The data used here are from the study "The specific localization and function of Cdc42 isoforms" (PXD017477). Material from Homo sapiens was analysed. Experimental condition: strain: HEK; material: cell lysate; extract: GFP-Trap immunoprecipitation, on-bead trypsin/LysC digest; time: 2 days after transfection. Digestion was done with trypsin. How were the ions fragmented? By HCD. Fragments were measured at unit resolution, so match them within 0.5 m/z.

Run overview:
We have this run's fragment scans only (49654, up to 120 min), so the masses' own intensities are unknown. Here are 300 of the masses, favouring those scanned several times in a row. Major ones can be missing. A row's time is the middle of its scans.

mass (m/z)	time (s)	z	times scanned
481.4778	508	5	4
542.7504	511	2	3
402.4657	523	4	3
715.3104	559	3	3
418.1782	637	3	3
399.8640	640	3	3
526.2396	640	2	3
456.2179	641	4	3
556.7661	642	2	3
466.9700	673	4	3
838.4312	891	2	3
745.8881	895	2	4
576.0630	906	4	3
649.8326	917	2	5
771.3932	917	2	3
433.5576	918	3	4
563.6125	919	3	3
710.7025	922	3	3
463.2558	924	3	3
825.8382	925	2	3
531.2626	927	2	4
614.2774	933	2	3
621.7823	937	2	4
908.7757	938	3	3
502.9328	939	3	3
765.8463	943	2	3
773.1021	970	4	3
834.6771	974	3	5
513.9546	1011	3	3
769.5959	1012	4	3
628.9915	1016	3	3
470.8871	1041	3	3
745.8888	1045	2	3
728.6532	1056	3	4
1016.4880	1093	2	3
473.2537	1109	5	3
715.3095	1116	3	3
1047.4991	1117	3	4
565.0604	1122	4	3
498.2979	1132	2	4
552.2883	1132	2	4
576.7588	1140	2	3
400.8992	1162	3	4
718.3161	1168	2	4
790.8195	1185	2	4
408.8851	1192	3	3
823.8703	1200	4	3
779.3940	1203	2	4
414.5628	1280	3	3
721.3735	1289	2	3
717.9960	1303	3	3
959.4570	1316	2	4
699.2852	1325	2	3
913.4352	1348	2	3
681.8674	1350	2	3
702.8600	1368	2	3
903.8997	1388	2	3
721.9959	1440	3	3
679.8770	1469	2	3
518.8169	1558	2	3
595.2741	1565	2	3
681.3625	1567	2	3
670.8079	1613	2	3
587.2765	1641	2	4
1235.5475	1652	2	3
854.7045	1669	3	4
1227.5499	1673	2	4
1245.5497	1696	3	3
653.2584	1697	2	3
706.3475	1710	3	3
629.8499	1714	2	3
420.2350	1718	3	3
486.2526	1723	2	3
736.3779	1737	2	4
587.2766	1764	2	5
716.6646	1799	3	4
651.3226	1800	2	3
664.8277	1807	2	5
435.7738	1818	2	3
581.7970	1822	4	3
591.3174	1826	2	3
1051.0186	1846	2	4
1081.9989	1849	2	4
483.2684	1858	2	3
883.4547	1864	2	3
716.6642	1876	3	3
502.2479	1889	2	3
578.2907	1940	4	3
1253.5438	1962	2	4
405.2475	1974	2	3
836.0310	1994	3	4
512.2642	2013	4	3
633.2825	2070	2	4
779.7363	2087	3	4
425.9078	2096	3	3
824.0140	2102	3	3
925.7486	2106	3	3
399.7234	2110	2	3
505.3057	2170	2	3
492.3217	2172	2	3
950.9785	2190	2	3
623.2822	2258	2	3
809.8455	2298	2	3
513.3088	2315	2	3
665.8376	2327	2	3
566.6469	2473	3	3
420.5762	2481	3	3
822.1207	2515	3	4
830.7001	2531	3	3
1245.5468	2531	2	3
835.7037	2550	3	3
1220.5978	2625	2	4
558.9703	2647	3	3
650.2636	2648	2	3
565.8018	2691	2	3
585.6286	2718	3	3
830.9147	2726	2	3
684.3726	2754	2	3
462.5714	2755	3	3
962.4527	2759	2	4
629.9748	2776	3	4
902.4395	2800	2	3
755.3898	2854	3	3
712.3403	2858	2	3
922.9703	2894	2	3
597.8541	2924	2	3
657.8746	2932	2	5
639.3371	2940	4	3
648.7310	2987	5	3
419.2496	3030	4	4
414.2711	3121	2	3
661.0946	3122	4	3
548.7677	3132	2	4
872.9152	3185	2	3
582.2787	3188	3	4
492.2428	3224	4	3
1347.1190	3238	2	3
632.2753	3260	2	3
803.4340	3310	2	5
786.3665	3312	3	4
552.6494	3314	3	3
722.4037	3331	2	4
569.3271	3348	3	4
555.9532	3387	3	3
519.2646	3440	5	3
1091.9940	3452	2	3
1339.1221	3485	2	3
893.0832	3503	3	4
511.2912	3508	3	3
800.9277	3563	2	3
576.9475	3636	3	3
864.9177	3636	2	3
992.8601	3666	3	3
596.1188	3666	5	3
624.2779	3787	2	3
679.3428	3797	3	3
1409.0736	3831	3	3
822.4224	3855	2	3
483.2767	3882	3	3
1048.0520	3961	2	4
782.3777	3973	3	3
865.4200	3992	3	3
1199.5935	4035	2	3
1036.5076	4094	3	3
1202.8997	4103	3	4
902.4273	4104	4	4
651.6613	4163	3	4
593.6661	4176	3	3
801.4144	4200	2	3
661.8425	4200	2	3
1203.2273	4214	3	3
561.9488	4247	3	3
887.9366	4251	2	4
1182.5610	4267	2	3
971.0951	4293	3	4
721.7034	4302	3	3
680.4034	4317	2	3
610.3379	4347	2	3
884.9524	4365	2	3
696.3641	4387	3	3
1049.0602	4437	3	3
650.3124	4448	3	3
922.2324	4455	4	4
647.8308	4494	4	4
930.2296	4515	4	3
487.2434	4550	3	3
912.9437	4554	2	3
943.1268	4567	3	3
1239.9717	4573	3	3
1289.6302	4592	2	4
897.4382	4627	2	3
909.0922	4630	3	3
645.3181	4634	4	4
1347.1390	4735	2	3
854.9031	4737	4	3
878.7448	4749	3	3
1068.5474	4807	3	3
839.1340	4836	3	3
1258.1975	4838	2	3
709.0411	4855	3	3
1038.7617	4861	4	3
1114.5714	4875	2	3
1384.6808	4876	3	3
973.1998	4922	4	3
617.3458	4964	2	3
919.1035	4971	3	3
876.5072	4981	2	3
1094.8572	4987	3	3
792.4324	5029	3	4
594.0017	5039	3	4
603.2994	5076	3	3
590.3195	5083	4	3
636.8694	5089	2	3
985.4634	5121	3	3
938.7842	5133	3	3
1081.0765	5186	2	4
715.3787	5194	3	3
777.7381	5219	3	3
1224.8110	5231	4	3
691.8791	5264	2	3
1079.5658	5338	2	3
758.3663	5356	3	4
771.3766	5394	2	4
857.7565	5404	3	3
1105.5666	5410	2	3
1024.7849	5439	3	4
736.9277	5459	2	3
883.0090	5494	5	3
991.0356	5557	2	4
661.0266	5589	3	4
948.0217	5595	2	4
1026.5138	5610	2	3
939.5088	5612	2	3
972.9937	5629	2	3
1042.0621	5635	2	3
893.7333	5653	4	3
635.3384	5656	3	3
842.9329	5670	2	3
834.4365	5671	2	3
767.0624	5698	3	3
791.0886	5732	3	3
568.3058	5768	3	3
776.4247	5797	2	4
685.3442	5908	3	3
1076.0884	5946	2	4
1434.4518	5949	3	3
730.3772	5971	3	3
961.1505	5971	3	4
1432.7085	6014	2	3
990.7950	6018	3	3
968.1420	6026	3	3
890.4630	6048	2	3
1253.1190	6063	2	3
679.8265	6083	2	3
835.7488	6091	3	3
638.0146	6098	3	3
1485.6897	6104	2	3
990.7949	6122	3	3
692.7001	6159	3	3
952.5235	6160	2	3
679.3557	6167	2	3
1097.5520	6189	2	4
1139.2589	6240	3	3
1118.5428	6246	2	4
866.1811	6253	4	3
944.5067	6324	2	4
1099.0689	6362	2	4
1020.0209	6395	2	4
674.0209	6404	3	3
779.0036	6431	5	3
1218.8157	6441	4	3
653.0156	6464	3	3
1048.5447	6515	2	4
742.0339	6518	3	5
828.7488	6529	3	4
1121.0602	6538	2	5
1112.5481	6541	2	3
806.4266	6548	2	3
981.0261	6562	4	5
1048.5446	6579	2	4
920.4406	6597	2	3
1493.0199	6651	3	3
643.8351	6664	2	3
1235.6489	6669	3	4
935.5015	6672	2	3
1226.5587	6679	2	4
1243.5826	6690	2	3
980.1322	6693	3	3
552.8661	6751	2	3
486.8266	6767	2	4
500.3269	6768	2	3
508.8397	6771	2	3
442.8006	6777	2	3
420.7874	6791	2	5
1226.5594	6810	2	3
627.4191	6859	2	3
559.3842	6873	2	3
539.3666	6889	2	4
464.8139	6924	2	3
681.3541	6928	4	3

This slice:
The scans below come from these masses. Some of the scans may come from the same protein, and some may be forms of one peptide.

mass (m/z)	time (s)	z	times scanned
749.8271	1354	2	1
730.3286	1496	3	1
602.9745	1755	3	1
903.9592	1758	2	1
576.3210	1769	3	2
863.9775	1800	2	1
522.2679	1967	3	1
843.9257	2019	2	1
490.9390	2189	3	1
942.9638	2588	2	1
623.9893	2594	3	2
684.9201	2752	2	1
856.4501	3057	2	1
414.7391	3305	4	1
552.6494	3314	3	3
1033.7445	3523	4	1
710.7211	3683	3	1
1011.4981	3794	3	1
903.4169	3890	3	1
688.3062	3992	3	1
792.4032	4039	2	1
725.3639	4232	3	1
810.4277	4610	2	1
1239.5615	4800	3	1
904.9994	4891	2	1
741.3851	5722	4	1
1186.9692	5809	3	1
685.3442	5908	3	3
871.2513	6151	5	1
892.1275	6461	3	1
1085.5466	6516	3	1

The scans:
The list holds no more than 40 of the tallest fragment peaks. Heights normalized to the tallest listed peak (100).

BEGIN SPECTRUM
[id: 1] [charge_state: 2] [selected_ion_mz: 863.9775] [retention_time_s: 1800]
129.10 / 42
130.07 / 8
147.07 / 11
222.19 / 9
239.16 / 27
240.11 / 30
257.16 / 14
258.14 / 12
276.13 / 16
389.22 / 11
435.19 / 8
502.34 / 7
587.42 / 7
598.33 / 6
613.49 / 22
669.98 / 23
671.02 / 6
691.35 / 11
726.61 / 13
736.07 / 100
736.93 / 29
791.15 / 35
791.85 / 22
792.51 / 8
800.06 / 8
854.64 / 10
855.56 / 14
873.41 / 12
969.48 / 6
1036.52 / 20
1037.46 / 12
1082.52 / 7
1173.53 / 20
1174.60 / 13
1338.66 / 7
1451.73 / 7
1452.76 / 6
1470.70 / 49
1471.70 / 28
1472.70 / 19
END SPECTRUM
ID: KQPSLHYTAAQLLEK
Certainty: very strong
Ion assignments: {"129.10": "y1-H2O", "147.07": "y1", "239.16": "b2-H2O", "240.11": "b2-NH3", "257.16": "b2", "276.13": "y2", "389.22": "y3", "502.34": "y4", "587.42": "y10^2", "613.49": "b11^2", "669.98": "b12^2", "691.35": "b6", "726.61": "b13^2", "736.07": "y13^2", "791.15": "b14^2 or y14-H2O^2", "800.06": "y14^2", "873.41": "y8", "1036.52": "y9", "1037.46": "y9 isotope", "1173.53": "y10", "1174.60": "y10 isotope", "1338.66": "b12", "1451.73": "b13", "1470.70": "y13", "1471.70": "y13 isotope"}

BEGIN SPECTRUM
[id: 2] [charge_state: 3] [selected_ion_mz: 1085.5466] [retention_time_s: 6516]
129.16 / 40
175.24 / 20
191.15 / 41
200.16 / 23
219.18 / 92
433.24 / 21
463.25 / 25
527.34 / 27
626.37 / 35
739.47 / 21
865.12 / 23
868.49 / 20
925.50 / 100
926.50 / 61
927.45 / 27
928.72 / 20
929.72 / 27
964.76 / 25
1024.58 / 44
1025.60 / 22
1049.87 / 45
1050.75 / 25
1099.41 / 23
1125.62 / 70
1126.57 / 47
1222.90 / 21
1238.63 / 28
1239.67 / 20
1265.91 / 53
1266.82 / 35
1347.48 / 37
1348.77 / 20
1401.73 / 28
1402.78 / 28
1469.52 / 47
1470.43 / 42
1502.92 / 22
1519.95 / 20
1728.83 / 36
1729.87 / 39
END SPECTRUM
ID: FAVDEYSDMVAVAKPMVYITVGELVNTHR
Certainty: very strong
Ion assignments: {"175.24": "y1", "191.15": "a2", "219.18": "b2", "433.24": "b4", "463.25": "y8^2", "527.34": "y4", "626.37": "y5", "739.47": "y6", "865.12": "y15^2", "868.49": "y7", "925.50": "y8", "926.50": "y8 isotope", "964.76": "y17^2", "1024.58": "y9", "1025.60": "y9 isotope", "1049.87": "y19^2", "1099.41": "y20^2", "1125.62": "y10", "1126.57": "y10 isotope", "1238.63": "y11", "1239.67": "y11 isotope", "1265.91": "y23^2", "1347.48": "y24^2", "1401.73": "y12", "1402.78": "y25-H2O^2", "1469.52": "y26^2", "1728.83": "y15", "1729.87": "y15 isotope"}

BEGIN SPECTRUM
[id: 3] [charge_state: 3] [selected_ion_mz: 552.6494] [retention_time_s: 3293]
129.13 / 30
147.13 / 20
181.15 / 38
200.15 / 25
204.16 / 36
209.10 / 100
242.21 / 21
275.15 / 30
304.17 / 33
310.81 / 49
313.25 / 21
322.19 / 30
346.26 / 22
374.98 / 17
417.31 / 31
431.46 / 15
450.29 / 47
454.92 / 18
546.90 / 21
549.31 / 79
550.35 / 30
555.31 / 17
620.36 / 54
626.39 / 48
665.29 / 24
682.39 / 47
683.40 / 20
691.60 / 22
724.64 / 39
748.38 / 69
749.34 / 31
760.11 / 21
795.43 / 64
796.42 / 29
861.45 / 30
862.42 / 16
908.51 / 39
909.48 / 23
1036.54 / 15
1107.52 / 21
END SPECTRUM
ID: HALGAVAQLLQHAAAGK
Certainty: very strong
Ion assignments: {"129.13": "y1-H2O", "147.13": "y1", "181.15": "a2", "204.16": "y2", "209.10": "b2", "275.15": "y3", "310.81": "b7^2", "322.19": "b3", "346.26": "y4", "374.98": "b8^2", "417.31": "y5", "431.46": "b9^2", "450.29": "b5", "454.92": "y9^2", "546.90": "prec-H2O^3", "549.31": "b6", "550.35": "b6 isotope", "620.36": "b7 or b12^2", "665.29": "y7-NH3", "682.39": "y7", "683.40": "y7 isotope", "691.60": "b14^2", "724.64": "y15^2", "748.38": "b8", "749.34": "b8 isotope", "760.11": "y16^2", "795.43": "y8", "796.42": "y8 isotope", "861.45": "b9", "862.42": "b9 isotope", "908.51": "y9", "909.48": "y9 isotope", "1036.54": "y10", "1107.52": "y11"}

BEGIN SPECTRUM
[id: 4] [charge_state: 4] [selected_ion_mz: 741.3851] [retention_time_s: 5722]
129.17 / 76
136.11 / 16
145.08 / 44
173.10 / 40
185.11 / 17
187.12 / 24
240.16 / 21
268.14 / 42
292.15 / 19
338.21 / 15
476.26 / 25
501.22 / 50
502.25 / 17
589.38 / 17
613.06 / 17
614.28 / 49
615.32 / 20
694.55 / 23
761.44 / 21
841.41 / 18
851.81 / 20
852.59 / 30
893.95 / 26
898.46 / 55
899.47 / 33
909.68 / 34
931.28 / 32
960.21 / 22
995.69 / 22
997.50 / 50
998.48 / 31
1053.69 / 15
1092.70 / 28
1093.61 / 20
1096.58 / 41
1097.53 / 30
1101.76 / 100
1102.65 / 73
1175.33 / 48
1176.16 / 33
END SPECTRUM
ID: ATLAEKFPDATDSEVYKVVGNLLYYR
Certainty: very strong
Ion assignments: {"136.11": "immonium Y", "145.08": "a2", "173.10": "b2", "268.14": "b3-H2O", "338.21": "y2", "501.22": "y3", "502.25": "y3 isotope", "613.06": "y10^2", "614.28": "y4 or b6", "694.55": "y11^2", "761.44": "b7", "841.41": "y6", "851.81": "y14^2", "898.46": "y7", "899.47": "y7 isotope", "909.68": "y15^2", "960.21": "y16^2", "995.69": "y17^2", "997.50": "y8", "998.48": "y8 isotope", "1092.70": "y19-H2O^2", "1096.58": "y9", "1097.53": "y9 isotope", "1101.76": "y19^2", "1175.33": "y20^2 or b22^2"}

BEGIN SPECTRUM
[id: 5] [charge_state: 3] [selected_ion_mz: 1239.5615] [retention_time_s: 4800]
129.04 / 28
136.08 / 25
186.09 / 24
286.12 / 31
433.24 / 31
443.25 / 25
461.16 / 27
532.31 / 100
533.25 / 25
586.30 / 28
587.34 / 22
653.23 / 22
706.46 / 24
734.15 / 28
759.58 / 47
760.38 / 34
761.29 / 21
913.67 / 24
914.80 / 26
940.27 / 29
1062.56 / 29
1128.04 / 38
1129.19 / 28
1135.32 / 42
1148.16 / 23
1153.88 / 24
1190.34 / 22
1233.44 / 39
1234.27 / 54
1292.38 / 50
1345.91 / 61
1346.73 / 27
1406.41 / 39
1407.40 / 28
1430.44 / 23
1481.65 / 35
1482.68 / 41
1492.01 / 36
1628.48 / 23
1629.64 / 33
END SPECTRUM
ID: AGGAGFGTDGDDQEAINEAISVKQEVTDMNYPSNKS picked at isotope +1
Certainty: weak
Could also be: AGGAGFGTDGDDQEAIN(+0.98)EAISVKQEVTDMNYPSNKS [very weak]; AGGAGFGTDGDDQEAINEAISVKQ(+0.98)EVTDMNYPSNKS [very weak]
Ion assignments under the best match: {"129.04": "b2", "136.08": "immonium Y", "186.09": "b3", "286.12": "a5", "443.25": "b6-H2O", "461.16": "b6", "532.31": "y5", "533.25": "y5 isotope", "734.15": "b9", "940.27": "y8", "1148.16": "y32-H2O^3 or y32-NH3^3", "1153.88": "y32^3", "1233.44": "prec-H2O^3", "1482.68": "y27-H2O^2", "1492.01": "y27^2", "1628.48": "y30^2"}

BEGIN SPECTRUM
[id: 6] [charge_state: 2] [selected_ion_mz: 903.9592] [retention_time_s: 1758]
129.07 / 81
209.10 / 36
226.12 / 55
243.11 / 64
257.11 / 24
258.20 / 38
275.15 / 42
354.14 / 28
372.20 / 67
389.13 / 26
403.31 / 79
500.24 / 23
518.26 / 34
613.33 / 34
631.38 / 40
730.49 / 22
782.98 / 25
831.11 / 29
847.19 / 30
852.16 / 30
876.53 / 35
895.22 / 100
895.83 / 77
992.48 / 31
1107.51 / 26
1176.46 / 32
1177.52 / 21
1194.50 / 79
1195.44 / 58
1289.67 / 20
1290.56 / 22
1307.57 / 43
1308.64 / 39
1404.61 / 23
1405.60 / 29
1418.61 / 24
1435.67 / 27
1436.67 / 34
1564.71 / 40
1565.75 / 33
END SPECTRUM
ID: NKEQLSDMMVLDKQK
Certainty: very strong
Ion assignments: {"129.07": "y1-H2O", "226.12": "b2-NH3", "243.11": "b2", "257.11": "y2-H2O", "275.15": "y2", "354.14": "b3-H2O", "372.20": "b3", "403.31": "y3", "500.24": "b4", "518.26": "y4", "613.33": "b5", "631.38": "y5", "730.49": "y6", "782.98": "y13^2", "831.11": "b14^2", "847.19": "y14^2", "895.22": "prec-H2O^2", "992.48": "y8", "1107.51": "y9", "1176.46": "b10", "1194.50": "y10", "1195.44": "y10 isotope", "1289.67": "b11 or y11-H2O", "1290.56": "y11-NH3", "1307.57": "y11", "1308.64": "y11 isotope", "1404.61": "b12", "1418.61": "y12-NH3", "1435.67": "y12", "1564.71": "y13", "1565.75": "y13 isotope"}

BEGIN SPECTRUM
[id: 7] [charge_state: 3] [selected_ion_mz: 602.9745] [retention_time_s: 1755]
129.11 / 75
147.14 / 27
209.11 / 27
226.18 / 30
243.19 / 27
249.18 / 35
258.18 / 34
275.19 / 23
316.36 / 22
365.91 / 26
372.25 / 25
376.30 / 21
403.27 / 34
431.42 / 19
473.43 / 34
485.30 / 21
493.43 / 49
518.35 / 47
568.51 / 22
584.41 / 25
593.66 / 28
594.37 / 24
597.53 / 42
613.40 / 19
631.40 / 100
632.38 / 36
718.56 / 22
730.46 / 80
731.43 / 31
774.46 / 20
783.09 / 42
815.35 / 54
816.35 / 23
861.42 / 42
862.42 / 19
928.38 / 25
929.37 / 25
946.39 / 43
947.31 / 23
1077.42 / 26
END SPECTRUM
The same neutral mass as scan 6, at another charge and at about the same time. Shared peaks include that scan's b2, b3, y2, y3, y4, y5, y6 and y13^2.
ID: NKEQLSDMMVLDKQK
Certainty: very strong
Ion assignments: {"129.11": "y1-H2O", "147.14": "y1", "226.18": "b2-NH3", "243.19": "b2", "258.18": "y2-NH3", "275.19": "y2", "316.36": "y5^2", "365.91": "y6^2", "372.25": "b3", "403.27": "y3", "431.42": "y7^2", "518.35": "y4", "613.40": "b5 or y5-H2O", "631.40": "y5", "632.38": "y5 isotope", "718.56": "y12^2", "730.46": "y6", "731.43": "y6 isotope", "783.09": "y13^2", "815.35": "b7", "816.35": "b7 isotope", "861.42": "y7", "862.42": "y7 isotope", "928.38": "b8-H2O", "946.39": "b8", "947.31": "b8 isotope", "1077.42": "b9"}

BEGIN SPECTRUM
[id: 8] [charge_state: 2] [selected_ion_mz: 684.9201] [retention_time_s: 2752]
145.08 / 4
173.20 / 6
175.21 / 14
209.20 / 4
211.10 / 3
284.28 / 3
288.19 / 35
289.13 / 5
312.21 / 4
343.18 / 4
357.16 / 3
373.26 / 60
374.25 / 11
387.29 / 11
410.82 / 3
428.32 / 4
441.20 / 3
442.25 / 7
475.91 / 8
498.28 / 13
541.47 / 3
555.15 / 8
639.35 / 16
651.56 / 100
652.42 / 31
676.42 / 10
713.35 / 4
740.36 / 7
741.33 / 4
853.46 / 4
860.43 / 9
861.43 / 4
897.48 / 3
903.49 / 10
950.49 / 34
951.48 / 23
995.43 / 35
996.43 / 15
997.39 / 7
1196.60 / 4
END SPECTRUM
ID: LGLSAIVRPSSIR
Certainty: strong
Ion assignments: {"175.21": "y1", "284.28": "b3", "288.19": "y2", "343.18": "a4", "357.16": "y3-H2O", "442.25": "b5", "498.28": "b10^2", "555.15": "b6"}

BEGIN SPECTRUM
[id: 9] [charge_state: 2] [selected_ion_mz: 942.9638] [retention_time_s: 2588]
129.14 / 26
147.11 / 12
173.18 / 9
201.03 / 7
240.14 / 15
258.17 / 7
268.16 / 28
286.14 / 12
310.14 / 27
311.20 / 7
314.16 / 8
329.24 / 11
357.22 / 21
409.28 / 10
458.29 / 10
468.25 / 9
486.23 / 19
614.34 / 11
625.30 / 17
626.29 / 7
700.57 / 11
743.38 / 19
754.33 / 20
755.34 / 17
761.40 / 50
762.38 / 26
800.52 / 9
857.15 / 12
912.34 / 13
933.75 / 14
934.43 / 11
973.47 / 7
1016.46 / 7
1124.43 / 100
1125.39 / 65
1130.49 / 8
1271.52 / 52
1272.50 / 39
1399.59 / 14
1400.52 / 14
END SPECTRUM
ID: ATLAEKFPDATDSEVYK
Certainty: very strong
Ion assignments: {"129.14": "y1-H2O", "147.11": "y1", "173.18": "b2", "258.17": "a3", "268.16": "b3-H2O", "286.14": "b3", "310.14": "y2", "329.24": "a4", "357.22": "b4", "409.28": "y3", "458.29": "a5", "468.25": "b5-H2O", "486.23": "b5", "614.34": "b6", "625.30": "y5", "626.29": "y5 isotope", "700.57": "y12^2", "743.38": "b7-H2O", "761.40": "b7", "762.38": "b7 isotope", "800.52": "y14^2", "857.15": "y15^2", "912.34": "y8", "933.75": "prec-H2O^2", "973.47": "b9", "1016.46": "a10", "1124.43": "y10", "1125.39": "y10 isotope", "1271.52": "y11", "1272.50": "y11 isotope", "1399.59": "y12", "1400.52": "y12 isotope"}

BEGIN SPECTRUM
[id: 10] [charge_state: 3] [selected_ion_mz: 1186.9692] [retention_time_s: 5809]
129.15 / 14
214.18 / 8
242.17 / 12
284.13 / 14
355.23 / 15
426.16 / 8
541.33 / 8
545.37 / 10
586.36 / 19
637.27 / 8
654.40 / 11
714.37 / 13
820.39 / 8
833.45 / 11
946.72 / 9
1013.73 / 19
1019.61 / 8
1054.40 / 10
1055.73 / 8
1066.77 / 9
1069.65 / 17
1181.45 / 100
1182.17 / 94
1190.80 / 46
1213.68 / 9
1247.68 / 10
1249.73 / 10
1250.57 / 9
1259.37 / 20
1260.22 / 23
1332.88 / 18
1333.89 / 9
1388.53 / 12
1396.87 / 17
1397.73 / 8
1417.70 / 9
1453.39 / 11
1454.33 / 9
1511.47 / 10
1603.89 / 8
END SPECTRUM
ID: QLLADIIQFHPGDTLKEILSLSASREQEAAHK
Certainty: strong
Ion assignments: {"129.15": "y1-H2O", "214.18": "a2", "242.17": "b2", "284.13": "y2", "355.23": "y3 or b3", "426.16": "y4 or b4", "541.33": "b5", "637.27": "b6-NH3", "654.40": "b6", "820.39": "y15^2", "1190.80": "y22^2", "1213.68": "y11", "1259.37": "y23^2", "1332.88": "y24^2", "1396.87": "y25^2", "1453.39": "y26^2"}

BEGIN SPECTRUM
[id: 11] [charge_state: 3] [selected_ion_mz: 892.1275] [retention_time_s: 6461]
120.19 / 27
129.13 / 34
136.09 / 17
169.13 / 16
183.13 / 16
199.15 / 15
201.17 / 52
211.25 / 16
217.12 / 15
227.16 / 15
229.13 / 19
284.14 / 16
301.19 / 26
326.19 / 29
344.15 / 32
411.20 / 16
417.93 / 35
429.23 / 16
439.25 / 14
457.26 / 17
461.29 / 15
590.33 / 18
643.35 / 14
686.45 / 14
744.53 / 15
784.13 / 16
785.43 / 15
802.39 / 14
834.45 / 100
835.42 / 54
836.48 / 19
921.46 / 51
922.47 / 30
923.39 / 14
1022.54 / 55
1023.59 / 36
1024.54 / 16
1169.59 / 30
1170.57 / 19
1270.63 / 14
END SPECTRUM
ID: EVDIYTVKVEDLTFTSPFCLQVK
Certainty: strong
Ion assignments: {"120.19": "immonium F", "129.13": "y1-H2O", "136.09": "immonium Y", "201.17": "a2", "229.13": "b2", "326.19": "b3-H2O", "344.15": "b3", "417.93": "y7^2", "429.23": "a4", "439.25": "b4-H2O", "457.26": "b4", "461.29": "y8^2", "590.33": "y5", "744.53": "b13-H2O^2", "802.39": "b7-H2O", "834.45": "y7", "835.42": "y7 isotope", "921.46": "y8", "922.47": "y8 isotope", "1022.54": "y9", "1023.59": "y9 isotope", "1169.59": "y10", "1170.57": "y10 isotope", "1270.63": "y11"}

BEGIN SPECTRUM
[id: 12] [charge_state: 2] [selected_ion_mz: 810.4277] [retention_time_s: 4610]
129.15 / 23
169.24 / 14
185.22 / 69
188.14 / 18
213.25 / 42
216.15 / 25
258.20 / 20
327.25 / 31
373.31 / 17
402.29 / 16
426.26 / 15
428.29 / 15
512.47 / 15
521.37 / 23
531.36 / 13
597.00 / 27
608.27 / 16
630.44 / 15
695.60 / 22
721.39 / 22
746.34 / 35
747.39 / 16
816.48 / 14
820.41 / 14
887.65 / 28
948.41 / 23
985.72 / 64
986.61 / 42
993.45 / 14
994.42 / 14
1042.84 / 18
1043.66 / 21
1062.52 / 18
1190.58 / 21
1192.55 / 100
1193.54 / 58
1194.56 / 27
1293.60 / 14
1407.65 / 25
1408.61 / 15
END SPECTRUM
ID: IVNTPFQVLMNSEK
Certainty: very strong
Ion assignments: {"129.15": "y1-H2O", "185.22": "a2", "213.25": "b2", "258.20": "y2-H2O", "327.25": "b3", "428.29": "b4", "597.00": "y10^2", "608.27": "y5", "721.39": "y6", "820.41": "y7", "948.41": "y8", "994.42": "b9-H2O", "1192.55": "y10", "1193.54": "y10 isotope", "1293.60": "y11", "1407.65": "y12", "1408.61": "y12 isotope"}

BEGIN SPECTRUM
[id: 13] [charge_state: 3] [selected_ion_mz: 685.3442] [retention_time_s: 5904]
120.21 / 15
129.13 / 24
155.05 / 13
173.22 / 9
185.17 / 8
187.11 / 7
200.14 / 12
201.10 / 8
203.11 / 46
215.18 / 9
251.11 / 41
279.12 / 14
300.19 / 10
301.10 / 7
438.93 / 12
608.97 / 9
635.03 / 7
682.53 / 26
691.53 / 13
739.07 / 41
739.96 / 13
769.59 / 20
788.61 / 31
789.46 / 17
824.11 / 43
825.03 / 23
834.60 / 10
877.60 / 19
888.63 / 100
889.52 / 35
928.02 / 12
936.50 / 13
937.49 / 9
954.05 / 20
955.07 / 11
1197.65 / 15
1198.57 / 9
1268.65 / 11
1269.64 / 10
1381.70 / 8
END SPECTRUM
ID: FMEAVIFSLYNYASSRR
Certainty: strong
Ion assignments: {"120.21": "immonium F", "251.11": "a2", "279.12": "b2", "608.97": "y10^2", "682.53": "y11^2", "691.53": "b6", "739.07": "y12^2", "788.61": "y13^2", "824.11": "y14^2", "888.63": "y15^2", "954.05": "y16^2"}

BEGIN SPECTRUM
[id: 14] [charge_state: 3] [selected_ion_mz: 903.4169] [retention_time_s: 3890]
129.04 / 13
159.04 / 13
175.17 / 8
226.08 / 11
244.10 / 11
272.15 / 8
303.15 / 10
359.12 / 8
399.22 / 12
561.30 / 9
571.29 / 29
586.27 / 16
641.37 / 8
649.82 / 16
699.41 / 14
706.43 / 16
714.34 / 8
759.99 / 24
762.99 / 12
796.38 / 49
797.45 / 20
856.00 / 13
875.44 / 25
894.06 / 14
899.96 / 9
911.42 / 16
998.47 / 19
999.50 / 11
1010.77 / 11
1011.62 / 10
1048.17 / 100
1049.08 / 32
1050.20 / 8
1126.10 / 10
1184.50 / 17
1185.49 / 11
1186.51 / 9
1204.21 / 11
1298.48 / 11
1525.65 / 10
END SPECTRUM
ID: NRQPPDSGPMCDLLWSDPQPQNGR
Certainty: strong
Ion assignments: {"159.04": "immonium W", "175.17": "y1", "399.22": "b3", "571.29": "y5", "649.82": "b12^2", "699.41": "y6", "762.99": "b14^2", "796.38": "y7", "797.45": "y7 isotope", "856.00": "b15^2", "911.42": "y8", "998.47": "y9", "999.50": "y9 isotope", "1184.50": "y10", "1185.49": "y10 isotope", "1298.48": "b12", "1525.65": "y13"}

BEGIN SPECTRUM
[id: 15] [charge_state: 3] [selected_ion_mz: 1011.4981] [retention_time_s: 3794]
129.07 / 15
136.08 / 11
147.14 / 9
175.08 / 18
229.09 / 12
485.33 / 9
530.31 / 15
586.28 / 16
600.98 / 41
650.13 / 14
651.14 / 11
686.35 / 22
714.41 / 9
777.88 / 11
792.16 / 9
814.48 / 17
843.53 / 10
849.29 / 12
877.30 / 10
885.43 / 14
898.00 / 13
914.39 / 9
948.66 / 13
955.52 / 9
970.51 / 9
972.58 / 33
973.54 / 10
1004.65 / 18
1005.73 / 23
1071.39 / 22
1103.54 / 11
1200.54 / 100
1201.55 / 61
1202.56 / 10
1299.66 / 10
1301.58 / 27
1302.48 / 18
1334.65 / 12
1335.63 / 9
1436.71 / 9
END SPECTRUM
ID: FSHQTLQQTPMISTMTPMSAQGVQAGVR
Certainty: very strong
Ion assignments: {"175.08": "y1", "530.31": "y5", "600.98": "y12^2", "650.13": "b11^2", "686.35": "y7", "714.41": "b6", "814.48": "y8", "885.43": "y9", "955.52": "y10-NH3", "970.51": "b8", "972.58": "y10", "973.54": "y10 isotope", "1005.73": "prec-H2O^3", "1071.39": "b9", "1103.54": "y11", "1200.54": "y12", "1201.55": "y12 isotope", "1299.66": "b11", "1301.58": "y13", "1302.48": "y13 isotope"}

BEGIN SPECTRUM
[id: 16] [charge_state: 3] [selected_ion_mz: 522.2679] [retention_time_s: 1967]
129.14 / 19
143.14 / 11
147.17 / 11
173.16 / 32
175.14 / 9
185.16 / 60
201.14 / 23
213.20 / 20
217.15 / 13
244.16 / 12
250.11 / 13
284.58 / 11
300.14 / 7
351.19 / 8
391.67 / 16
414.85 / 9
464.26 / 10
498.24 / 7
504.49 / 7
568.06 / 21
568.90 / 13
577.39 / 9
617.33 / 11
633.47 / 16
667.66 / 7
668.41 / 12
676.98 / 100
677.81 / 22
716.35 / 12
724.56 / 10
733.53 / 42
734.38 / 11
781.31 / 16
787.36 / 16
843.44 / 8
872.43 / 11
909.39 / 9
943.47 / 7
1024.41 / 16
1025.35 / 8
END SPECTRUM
ID: VLSLQDKSDDLTCK
Certainty: strong
Ion assignments: {"129.14": "y1-H2O", "147.17": "y1", "185.16": "a2", "213.20": "b2", "250.11": "y2", "300.14": "b3", "351.19": "y3", "391.67": "y7^2", "464.26": "y4", "504.49": "y9-NH3^2", "633.47": "y11^2", "667.66": "y12-H2O^2", "676.98": "y12^2", "724.56": "y13-H2O^2", "733.53": "y13^2", "781.31": "y7", "843.44": "a8", "909.39": "y8", "1024.41": "y9", "1025.35": "y9 isotope"}

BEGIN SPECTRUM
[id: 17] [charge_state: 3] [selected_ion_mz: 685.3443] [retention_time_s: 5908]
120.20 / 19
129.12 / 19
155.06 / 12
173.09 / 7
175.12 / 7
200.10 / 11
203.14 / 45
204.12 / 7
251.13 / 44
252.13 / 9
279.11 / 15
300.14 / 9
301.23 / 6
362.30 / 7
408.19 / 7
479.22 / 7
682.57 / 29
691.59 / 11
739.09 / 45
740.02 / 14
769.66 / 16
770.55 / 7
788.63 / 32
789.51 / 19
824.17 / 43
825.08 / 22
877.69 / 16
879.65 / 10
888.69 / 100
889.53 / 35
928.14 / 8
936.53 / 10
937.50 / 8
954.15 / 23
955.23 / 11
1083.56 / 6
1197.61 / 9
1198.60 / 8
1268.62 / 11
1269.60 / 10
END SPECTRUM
Same precursor as scan 13 and at about the same time. Recurring here: that scan's b2, b6, y11^2, y12^2, y13^2, y14^2, y15^2 and y16^2.
ID: FMEAVIFSLYNYASSRR
Certainty: strong
Ion assignments: {"120.20": "immonium F", "175.12": "y1", "251.13": "a2", "279.11": "b2", "408.19": "b3", "479.22": "b4", "682.57": "y11^2", "691.59": "b6", "739.09": "y12^2", "788.63": "y13^2", "824.17": "y14^2", "879.65": "y15-H2O^2", "888.69": "y15^2", "954.15": "y16^2"}

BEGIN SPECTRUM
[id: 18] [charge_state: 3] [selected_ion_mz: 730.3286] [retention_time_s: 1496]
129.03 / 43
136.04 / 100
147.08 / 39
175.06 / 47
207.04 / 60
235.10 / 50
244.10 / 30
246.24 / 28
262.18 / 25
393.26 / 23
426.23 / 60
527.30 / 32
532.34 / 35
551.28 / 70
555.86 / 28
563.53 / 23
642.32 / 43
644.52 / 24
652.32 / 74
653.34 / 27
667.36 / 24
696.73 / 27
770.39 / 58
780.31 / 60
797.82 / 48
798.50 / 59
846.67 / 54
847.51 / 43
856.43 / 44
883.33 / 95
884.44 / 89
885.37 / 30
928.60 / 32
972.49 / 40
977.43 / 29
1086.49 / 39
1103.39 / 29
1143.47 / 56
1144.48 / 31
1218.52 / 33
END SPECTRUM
ID: RGVITDQNSDGYCQTGTMSR
Certainty: strong
Ion assignments: {"129.03": "a1", "136.04": "immonium Y", "175.06": "y1", "244.10": "y2-H2O", "262.18": "y2", "393.26": "y3", "426.23": "b4", "527.30": "b5", "551.28": "y5", "563.53": "b11-H2O^2", "642.32": "b6", "652.32": "y6", "696.73": "b13-NH3^2 or b13-H2O^2", "770.39": "b7", "780.31": "y7", "883.33": "y8", "1086.49": "b10", "1103.39": "y10", "1143.47": "b11", "1144.48": "b11 isotope", "1218.52": "y11"}

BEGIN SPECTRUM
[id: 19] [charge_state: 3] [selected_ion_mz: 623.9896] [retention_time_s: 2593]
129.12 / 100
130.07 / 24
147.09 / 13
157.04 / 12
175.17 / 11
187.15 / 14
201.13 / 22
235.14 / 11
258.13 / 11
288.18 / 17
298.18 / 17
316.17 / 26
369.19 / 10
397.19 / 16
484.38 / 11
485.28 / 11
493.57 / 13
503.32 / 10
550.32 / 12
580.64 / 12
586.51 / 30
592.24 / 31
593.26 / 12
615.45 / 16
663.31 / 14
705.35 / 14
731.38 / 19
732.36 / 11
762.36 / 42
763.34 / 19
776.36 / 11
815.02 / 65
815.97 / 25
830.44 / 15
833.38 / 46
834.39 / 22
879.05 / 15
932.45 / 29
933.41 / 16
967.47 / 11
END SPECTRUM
ID: IKGCWDSIHVVEVQEK
Certainty: strong
Ion assignments: {"129.12": "y1-H2O", "147.09": "y1", "258.13": "y2-H2O", "484.38": "y8^2", "503.32": "y4", "586.51": "y15^3", "731.38": "y6", "732.36": "y6 isotope", "762.36": "a7", "815.02": "y14^2", "830.44": "y7", "879.05": "y15^2", "967.47": "y8"}

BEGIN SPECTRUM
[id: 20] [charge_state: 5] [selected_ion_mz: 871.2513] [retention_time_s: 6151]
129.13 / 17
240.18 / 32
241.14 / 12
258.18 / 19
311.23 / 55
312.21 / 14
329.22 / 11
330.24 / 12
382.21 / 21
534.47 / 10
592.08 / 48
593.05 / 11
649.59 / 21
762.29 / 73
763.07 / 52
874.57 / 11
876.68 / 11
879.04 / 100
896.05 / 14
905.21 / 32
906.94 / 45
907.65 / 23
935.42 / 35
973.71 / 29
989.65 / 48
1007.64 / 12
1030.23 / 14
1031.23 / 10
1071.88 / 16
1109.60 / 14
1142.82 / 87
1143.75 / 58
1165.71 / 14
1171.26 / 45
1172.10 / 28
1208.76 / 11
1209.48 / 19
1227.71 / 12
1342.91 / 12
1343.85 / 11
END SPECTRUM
ID: EQAASELIGQLYDHITEAVPQLHGEVLLDDRTHLTIGNR
Certainty: strong
Ion assignments: {"240.18": "b2-H2O", "258.18": "b2", "311.23": "b3-H2O", "329.22": "b3", "382.21": "b4-H2O", "534.47": "y9^2", "592.08": "y10^2", "649.59": "y11^2", "762.29": "y20^3 or y13^2", "876.68": "y15^2 or b16-H2O^2", "905.21": "y16^2", "973.71": "y17^2", "1030.23": "y18^2", "1071.88": "y28^3", "1109.60": "y29^3", "1142.82": "y20^2", "1165.71": "y10-NH3", "1171.26": "y31^3", "1208.76": "y32^3", "1227.71": "y22^2", "1342.91": "y24^2"}

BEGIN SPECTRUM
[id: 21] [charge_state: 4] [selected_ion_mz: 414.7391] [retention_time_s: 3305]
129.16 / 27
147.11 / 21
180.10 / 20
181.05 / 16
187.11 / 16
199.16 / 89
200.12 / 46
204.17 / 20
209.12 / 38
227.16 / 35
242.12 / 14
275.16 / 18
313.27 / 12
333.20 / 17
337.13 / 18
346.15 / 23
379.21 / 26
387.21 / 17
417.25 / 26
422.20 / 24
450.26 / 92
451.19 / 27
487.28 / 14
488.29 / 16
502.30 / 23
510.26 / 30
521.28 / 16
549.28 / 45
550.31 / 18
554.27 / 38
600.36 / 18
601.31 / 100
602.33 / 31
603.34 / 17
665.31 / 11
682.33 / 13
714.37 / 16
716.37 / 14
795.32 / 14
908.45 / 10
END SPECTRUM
The same neutral mass as scan 3, in a different charge state and at about the same time. Shared peaks include that scan's y1, y2, y3, y4, y5, y7, y8 and y9.
ID: HALGAVAQLLQHAAAGK
Certainty: very strong
Ion assignments: {"147.11": "y1", "187.11": "y2-NH3", "204.17": "y2", "209.12": "b2", "275.16": "y3", "346.15": "y4", "379.21": "b4", "417.25": "y5", "422.20": "b9-H2O^2 or a5", "450.26": "b5", "451.19": "b5 isotope", "488.29": "b10^2", "521.28": "a6", "549.28": "b6", "550.31": "b6 isotope", "554.27": "y6", "665.31": "y7-NH3", "682.33": "y7", "795.32": "y8", "908.45": "y9"}

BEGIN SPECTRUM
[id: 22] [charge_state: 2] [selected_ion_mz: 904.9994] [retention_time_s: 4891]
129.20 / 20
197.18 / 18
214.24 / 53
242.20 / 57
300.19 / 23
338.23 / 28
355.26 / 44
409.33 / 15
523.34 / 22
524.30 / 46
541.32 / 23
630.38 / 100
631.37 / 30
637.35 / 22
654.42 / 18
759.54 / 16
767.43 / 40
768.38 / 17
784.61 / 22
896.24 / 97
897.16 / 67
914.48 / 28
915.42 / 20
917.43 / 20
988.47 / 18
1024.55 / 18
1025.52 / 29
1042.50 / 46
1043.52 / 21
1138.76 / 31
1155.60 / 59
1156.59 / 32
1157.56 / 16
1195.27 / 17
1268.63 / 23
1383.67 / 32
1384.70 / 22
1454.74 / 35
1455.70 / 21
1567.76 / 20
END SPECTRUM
ID: QLLADIIQFHPGDTLK
Certainty: very strong
Ion assignments: {"129.20": "y1-H2O", "214.24": "a2", "242.20": "b2 or y2-H2O", "338.23": "b3-NH3", "355.26": "b3", "409.33": "b4-NH3", "523.34": "b5-H2O", "524.30": "b5-NH3", "541.32": "b5", "630.38": "y6", "631.37": "y6 isotope", "637.35": "b6-NH3", "654.42": "b6", "767.43": "y7 or b7", "784.61": "y14^2", "896.24": "prec-H2O^2", "914.48": "y8", "915.42": "y8 isotope", "1024.55": "b9-H2O", "1025.52": "b9-NH3 or y9-NH3", "1042.50": "y9", "1043.52": "y9 isotope", "1155.60": "y10", "1156.59": "y10 isotope", "1268.63": "y11", "1383.67": "y12", "1384.70": "y12 isotope", "1454.74": "y13", "1455.70": "y13 isotope", "1567.76": "y14"}

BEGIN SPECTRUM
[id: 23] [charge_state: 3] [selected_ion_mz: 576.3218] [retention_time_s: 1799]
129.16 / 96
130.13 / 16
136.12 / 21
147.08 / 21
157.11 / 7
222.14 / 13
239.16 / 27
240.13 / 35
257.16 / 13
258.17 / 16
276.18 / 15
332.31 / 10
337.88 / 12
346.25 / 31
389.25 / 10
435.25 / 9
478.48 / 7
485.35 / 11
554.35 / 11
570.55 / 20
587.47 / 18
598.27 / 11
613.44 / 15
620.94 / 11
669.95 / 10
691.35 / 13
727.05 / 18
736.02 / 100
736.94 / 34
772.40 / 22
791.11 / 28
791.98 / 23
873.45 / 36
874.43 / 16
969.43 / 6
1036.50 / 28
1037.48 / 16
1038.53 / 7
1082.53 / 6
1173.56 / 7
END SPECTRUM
The same neutral mass as scan 1, at another charge and at about the same time. Shared peaks include that scan's y1, y2, y3, y8, y9, y10, y10^2 and y13^2.
ID: KQPSLHYTAAQLLEK
Certainty: very strong
Ion assignments: {"129.16": "b2^2 or y1-H2O", "136.12": "immonium Y", "147.08": "y1", "239.16": "b2-H2O", "240.13": "b2-NH3", "257.16": "b2", "258.17": "y2-H2O", "276.18": "y2", "346.25": "b6^2", "389.25": "y3", "478.48": "b8^2", "554.35": "b5", "570.55": "prec-H2O^3", "587.47": "y10^2", "613.44": "b11^2", "669.95": "b12^2", "691.35": "b6", "736.02": "y13^2", "772.40": "y7", "791.11": "b14^2 or y14-H2O^2", "873.45": "y8", "874.43": "y8 isotope", "1036.50": "y9", "1037.48": "y9 isotope", "1173.56": "y10"}

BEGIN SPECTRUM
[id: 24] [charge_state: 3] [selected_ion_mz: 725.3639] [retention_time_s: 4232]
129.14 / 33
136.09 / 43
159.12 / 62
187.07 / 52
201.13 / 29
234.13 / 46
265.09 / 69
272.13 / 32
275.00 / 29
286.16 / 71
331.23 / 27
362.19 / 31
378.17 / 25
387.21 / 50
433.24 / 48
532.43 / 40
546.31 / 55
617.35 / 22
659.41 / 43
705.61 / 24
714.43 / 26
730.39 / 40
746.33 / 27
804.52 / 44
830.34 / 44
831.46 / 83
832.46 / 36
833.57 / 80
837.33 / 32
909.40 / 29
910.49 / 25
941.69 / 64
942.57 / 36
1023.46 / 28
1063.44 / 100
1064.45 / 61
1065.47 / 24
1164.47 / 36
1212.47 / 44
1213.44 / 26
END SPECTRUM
ID: EYCLGPTHEEAITALIASQK
Certainty: strong
Ion assignments: {"129.14": "y1-H2O", "136.09": "immonium Y", "265.09": "a2", "275.00": "b2-H2O or y2", "362.19": "y3", "378.17": "b3-H2O", "433.24": "y4", "546.31": "y5", "659.41": "y6", "705.61": "y13^2", "730.39": "y7", "746.33": "b7-H2O", "831.46": "y8", "832.46": "y8 isotope", "833.57": "y16^2", "941.69": "y18^2", "1023.46": "y19^2"}

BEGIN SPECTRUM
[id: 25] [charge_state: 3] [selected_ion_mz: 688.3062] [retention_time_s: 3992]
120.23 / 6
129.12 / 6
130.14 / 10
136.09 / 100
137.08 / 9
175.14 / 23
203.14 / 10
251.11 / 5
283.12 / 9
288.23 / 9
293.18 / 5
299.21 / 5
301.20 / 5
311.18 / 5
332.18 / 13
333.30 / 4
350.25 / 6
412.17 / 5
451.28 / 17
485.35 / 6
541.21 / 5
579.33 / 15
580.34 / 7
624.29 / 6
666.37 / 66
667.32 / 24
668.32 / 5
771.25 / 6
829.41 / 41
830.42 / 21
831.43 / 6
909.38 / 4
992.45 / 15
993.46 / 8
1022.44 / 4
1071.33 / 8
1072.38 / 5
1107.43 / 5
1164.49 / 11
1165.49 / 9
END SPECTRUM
ID: TTFYEEQGDYYSQYIR
Certainty: very strong
Ion assignments: {"120.23": "immonium F", "136.09": "immonium Y", "175.14": "y1", "203.14": "b2", "288.23": "y2", "332.18": "b3-H2O", "350.25": "b3", "451.28": "y3", "579.33": "y4", "580.34": "y4 isotope", "624.29": "b5-H2O", "666.37": "y5", "667.32": "y5 isotope", "771.25": "b6", "829.41": "y6", "830.42": "y6 isotope", "992.45": "y7", "993.46": "y7 isotope", "1071.33": "b9", "1072.38": "b9 isotope", "1107.43": "y8", "1164.49": "y9", "1165.49": "y9 isotope"}

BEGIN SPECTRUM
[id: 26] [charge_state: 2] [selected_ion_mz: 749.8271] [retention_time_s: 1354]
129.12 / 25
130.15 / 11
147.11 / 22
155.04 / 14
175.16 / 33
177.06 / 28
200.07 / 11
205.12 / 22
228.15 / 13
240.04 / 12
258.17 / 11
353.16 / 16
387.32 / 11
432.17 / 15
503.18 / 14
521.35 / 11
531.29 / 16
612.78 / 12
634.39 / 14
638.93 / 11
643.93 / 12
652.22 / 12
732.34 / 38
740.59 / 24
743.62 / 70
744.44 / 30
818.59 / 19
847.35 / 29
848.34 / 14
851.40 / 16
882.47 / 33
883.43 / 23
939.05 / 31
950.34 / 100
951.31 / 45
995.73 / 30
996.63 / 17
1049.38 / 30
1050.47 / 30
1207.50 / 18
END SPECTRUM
ID: GFSGTVCGSGGPSEEK
Certainty: strong
Ion assignments: {"129.12": "y1-H2O", "147.11": "y1", "177.06": "a2", "205.12": "b2", "258.17": "y2-H2O", "432.17": "b5-H2O", "531.29": "b6-H2O", "638.93": "y14-H2O^2", "652.22": "b7", "847.35": "y9", "848.34": "y9 isotope", "950.34": "y10", "951.31": "y10 isotope", "1049.38": "y11", "1207.50": "y13"}

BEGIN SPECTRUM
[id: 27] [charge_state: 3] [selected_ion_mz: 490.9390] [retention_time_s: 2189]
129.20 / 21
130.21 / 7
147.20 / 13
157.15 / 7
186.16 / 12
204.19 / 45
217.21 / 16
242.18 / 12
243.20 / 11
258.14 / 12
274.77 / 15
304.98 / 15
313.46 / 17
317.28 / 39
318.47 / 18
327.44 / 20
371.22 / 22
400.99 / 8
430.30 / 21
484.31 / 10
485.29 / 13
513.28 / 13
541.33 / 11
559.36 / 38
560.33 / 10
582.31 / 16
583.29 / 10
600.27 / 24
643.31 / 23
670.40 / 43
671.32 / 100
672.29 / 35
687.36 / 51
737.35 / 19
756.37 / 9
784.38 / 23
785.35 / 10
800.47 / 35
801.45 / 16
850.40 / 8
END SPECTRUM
ID: NGRGQSALQEILGK
Certainty: very strong
Ion assignments: {"129.20": "y1-H2O", "147.20": "y1", "186.16": "y2-H2O", "204.19": "y2", "317.28": "y3", "400.99": "y7^2", "430.30": "y4", "513.28": "b5", "541.33": "y5-H2O", "559.36": "y5", "560.33": "y5 isotope", "582.31": "b6-H2O", "600.27": "b6", "671.32": "b7", "672.29": "b7 isotope", "687.36": "y6", "784.38": "b8", "785.35": "b8 isotope", "800.47": "y7", "801.45": "y7 isotope"}

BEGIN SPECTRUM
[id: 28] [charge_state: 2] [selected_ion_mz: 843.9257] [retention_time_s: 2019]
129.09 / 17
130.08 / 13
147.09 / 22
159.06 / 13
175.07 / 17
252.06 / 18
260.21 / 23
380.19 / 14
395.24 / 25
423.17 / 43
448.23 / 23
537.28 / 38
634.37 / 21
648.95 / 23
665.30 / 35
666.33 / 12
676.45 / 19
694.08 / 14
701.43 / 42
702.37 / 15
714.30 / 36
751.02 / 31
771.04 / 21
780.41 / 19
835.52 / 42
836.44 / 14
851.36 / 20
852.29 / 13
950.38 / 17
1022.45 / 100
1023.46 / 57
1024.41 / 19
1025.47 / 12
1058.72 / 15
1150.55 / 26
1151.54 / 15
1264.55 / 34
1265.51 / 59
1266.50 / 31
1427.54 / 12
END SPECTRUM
ID: GEVHNKPSGFWGMIK
Certainty: very strong
Ion assignments: {"129.09": "y1-H2O", "147.09": "y1", "260.21": "y2", "395.24": "a4", "423.17": "b4", "448.23": "y4", "537.28": "b5", "634.37": "y5", "648.95": "b12^2", "665.30": "b6", "666.33": "b6 isotope", "701.43": "y12^2", "714.30": "b13^2", "751.02": "y13^2", "771.04": "b14^2", "1022.45": "y9", "1023.46": "y9 isotope", "1150.55": "y10", "1151.54": "y10 isotope", "1264.55": "y11", "1427.54": "b13"}

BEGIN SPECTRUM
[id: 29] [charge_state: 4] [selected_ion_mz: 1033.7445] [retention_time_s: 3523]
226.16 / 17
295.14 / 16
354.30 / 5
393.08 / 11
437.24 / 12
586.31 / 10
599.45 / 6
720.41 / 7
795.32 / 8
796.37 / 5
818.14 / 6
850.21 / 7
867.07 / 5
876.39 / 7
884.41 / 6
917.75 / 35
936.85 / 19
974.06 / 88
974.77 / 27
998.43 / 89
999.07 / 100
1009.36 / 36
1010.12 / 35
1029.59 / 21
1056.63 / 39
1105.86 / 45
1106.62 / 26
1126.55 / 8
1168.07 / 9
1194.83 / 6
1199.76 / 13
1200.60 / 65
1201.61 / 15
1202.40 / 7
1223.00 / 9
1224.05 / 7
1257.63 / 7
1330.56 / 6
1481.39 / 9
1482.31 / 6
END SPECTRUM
ID: no confident match

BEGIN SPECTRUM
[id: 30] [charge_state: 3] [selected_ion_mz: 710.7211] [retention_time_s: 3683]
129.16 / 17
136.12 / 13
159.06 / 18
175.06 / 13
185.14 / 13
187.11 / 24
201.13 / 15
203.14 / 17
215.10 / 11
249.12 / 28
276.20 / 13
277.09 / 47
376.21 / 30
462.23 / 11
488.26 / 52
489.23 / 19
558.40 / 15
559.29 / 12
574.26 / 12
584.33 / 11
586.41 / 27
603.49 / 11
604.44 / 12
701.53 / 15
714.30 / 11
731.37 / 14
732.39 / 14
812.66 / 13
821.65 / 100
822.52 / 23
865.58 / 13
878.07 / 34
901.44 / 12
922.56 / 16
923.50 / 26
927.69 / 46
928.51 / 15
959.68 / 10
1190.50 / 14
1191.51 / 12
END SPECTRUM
ID: FEVIPQSIRLEDLKADEK
Certainty: strong
Ion assignments: {"129.16": "y1-H2O", "249.12": "a2", "276.20": "y2", "277.09": "b2", "376.21": "b3", "462.23": "y4", "558.40": "a5", "586.41": "b5", "714.30": "b6 or b12^2", "812.66": "y14-H2O^2", "821.65": "y14^2", "878.07": "y15^2", "927.69": "y16^2"}

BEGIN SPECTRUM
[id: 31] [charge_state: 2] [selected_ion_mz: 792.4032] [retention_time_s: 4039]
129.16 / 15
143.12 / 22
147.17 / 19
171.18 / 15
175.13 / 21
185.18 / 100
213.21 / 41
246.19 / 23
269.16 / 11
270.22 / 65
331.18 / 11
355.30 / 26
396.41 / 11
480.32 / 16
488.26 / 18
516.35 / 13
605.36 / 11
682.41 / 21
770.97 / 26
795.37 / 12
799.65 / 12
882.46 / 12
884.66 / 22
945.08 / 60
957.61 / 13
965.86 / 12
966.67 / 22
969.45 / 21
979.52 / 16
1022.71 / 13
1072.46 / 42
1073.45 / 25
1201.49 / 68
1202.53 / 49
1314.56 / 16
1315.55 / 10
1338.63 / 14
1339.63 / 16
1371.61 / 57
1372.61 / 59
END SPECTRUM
ID: VIGIECSSISDYAVK
Certainty: strong
Ion assignments: {"129.16": "y1-H2O", "147.17": "y1", "185.18": "a2", "213.21": "b2", "246.19": "y2", "270.22": "b3", "355.30": "a4", "480.32": "y4", "682.41": "y6", "795.37": "y7", "882.46": "y8", "969.45": "y9", "1072.46": "y10", "1073.45": "y10 isotope", "1201.49": "y11", "1202.53": "y11 isotope", "1314.56": "y12", "1315.55": "y12 isotope", "1338.63": "b13", "1371.61": "y13", "1372.61": "y13 isotope"}

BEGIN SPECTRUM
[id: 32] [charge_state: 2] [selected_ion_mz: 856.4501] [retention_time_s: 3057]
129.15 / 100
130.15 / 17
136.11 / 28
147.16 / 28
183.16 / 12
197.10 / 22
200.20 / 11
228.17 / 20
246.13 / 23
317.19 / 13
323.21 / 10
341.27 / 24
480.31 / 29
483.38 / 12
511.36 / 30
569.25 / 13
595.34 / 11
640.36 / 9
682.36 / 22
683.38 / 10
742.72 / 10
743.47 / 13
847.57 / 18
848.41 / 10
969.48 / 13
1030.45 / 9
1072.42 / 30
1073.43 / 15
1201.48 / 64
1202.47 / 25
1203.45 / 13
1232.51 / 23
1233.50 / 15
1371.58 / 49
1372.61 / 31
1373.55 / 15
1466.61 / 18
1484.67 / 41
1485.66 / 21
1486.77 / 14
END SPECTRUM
Relative to scan 31, this peptide measures about 128.09 Da heavier. The peaks in common include that scan's y1, y2, y4, y6, y9, y10, y11 and y13. Moved by the same mass: that scan's b2 to 341.27 (b3 here), b13 to 1466.61 (b14 here).
ID: KVIGIECSSISDYAVK
Certainty: strong
Ion assignments: {"129.15": "y1-H2O", "136.11": "immonium Y", "147.16": "y1", "200.20": "a2", "228.17": "b2", "246.13": "y2", "317.19": "y3", "323.21": "b3-H2O", "341.27": "b3", "480.31": "y4", "483.38": "a5", "511.36": "b5", "595.34": "y5", "640.36": "b6", "682.36": "y6", "683.38": "y6 isotope", "743.47": "b7", "847.57": "prec-H2O^2", "969.48": "y9", "1030.45": "b10", "1072.42": "y10", "1073.43": "y10 isotope", "1201.48": "y11", "1202.47": "y11 isotope", "1232.51": "b12", "1233.50": "b12 isotope", "1371.58": "y13", "1372.61": "y13 isotope", "1466.61": "b14", "1484.67": "y14", "1485.66": "y14 isotope"}

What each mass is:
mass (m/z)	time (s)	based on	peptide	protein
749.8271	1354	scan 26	GFSGTVCGSGGPSEEK	TBC1D8B
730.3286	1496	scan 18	RGVITDQNSDGYCQTGTMSR	DSP
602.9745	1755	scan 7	NKEQLSDMMVLDKQK	IQGAP3
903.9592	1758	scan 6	NKEQLSDMMVLDKQK	IQGAP3
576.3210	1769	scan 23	KQPSLHYTAAQLLEK	IQGAP3
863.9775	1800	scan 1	KQPSLHYTAAQLLEK	IQGAP3
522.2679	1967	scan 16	VLSLQDKSDDLTCK	PARS2
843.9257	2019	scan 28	GEVHNKPSGFWGMIK	GPR89A
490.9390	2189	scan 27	NGRGQSALQEILGK	IQGAP3
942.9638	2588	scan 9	ATLAEKFPDATDSEVYK	IQGAP3
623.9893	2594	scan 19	IKGCWDSIHVVEVQEK	CAPZB
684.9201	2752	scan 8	LGLSAIVRPSSIR	TAMM41
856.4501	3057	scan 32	KVIGIECSSISDYAVK	PRMT1
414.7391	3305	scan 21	HALGAVAQLLQHAAAGK	IQGAP3
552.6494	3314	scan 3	HALGAVAQLLQHAAAGK	IQGAP3
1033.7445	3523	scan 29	unlabelled	-
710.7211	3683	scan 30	FEVIPQSIRLEDLKADEK	TM9SF4
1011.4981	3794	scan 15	FSHQTLQQTPMISTMTPMSAQGVQAGVR	MED12
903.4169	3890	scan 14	NRQPPDSGPMCDLLWSDPQPQNGR	PPP5C
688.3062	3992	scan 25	TTFYEEQGDYYSQYIR	IQGAP3
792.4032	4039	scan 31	VIGIECSSISDYAVK	PRMT1
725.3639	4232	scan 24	EYCLGPTHEEAITALIASQK	PARS2
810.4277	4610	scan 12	IVNTPFQVLMNSEK	TM9SF4
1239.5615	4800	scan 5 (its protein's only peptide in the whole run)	AGGAGFGTDGDDQEAINEAISVKQEVTDMNYPSNKS picked at isotope +1 (only a guess)	SIRT1, if the peptide is right (rests on one peptide)
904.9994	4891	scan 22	QLLADIIQFHPGDTLK	IQGAP3
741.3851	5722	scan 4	ATLAEKFPDATDSEVYKVVGNLLYYR	IQGAP3
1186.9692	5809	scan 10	QLLADIIQFHPGDTLKEILSLSASREQEAAHK	IQGAP3
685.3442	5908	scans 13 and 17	FMEAVIFSLYNYASSRR	IQGAP3
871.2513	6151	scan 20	EQAASELIGQLYDHITEAVPQLHGEVLLDDRTHLTIGNR	PARS2
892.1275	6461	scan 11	EVDIYTVKVEDLTFTSPFCLQVK	PRMT1
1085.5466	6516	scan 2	FAVDEYSDMVAVAKPMVYITVGELVNTHR	IQGAP3

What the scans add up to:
- Scans 1, 2, 3, 4, 6, 7, 9, 10, 13, 17, 21, 22, 23, 25 and 27: 11 peptides of Ras GTPase-activating-like protein IQGAP3 (IQGAP3, Q86VI3). These scans cover residues 926-940, 985-1001, 1045-1058, 1153-1178, 1207-1223, 1263-1291, 1371-1402, 1498-1513 and 1531-1545 of its 1631 residues.
- Scans 11, 31 and 32: 3 peptides of Protein arginine N-methyltransferase 1 (PRMT1, Q99873). These scans cover residues 113-128 and 254-276 of its 371 residues.
- Scans 12 and 30: 2 peptides of Transmembrane 9 superfamily member 4 (TM9SF4, Q92544). These scans cover residues 85-98 and 207-224 of its 642 residues.
- Scans 16, 20 and 24: 3 peptides of Probable proline--tRNA ligase, mitochondrial (PARS2, Q7L3T8). These scans cover residues 56-69, 151-170 and 383-421 of its 475 residues.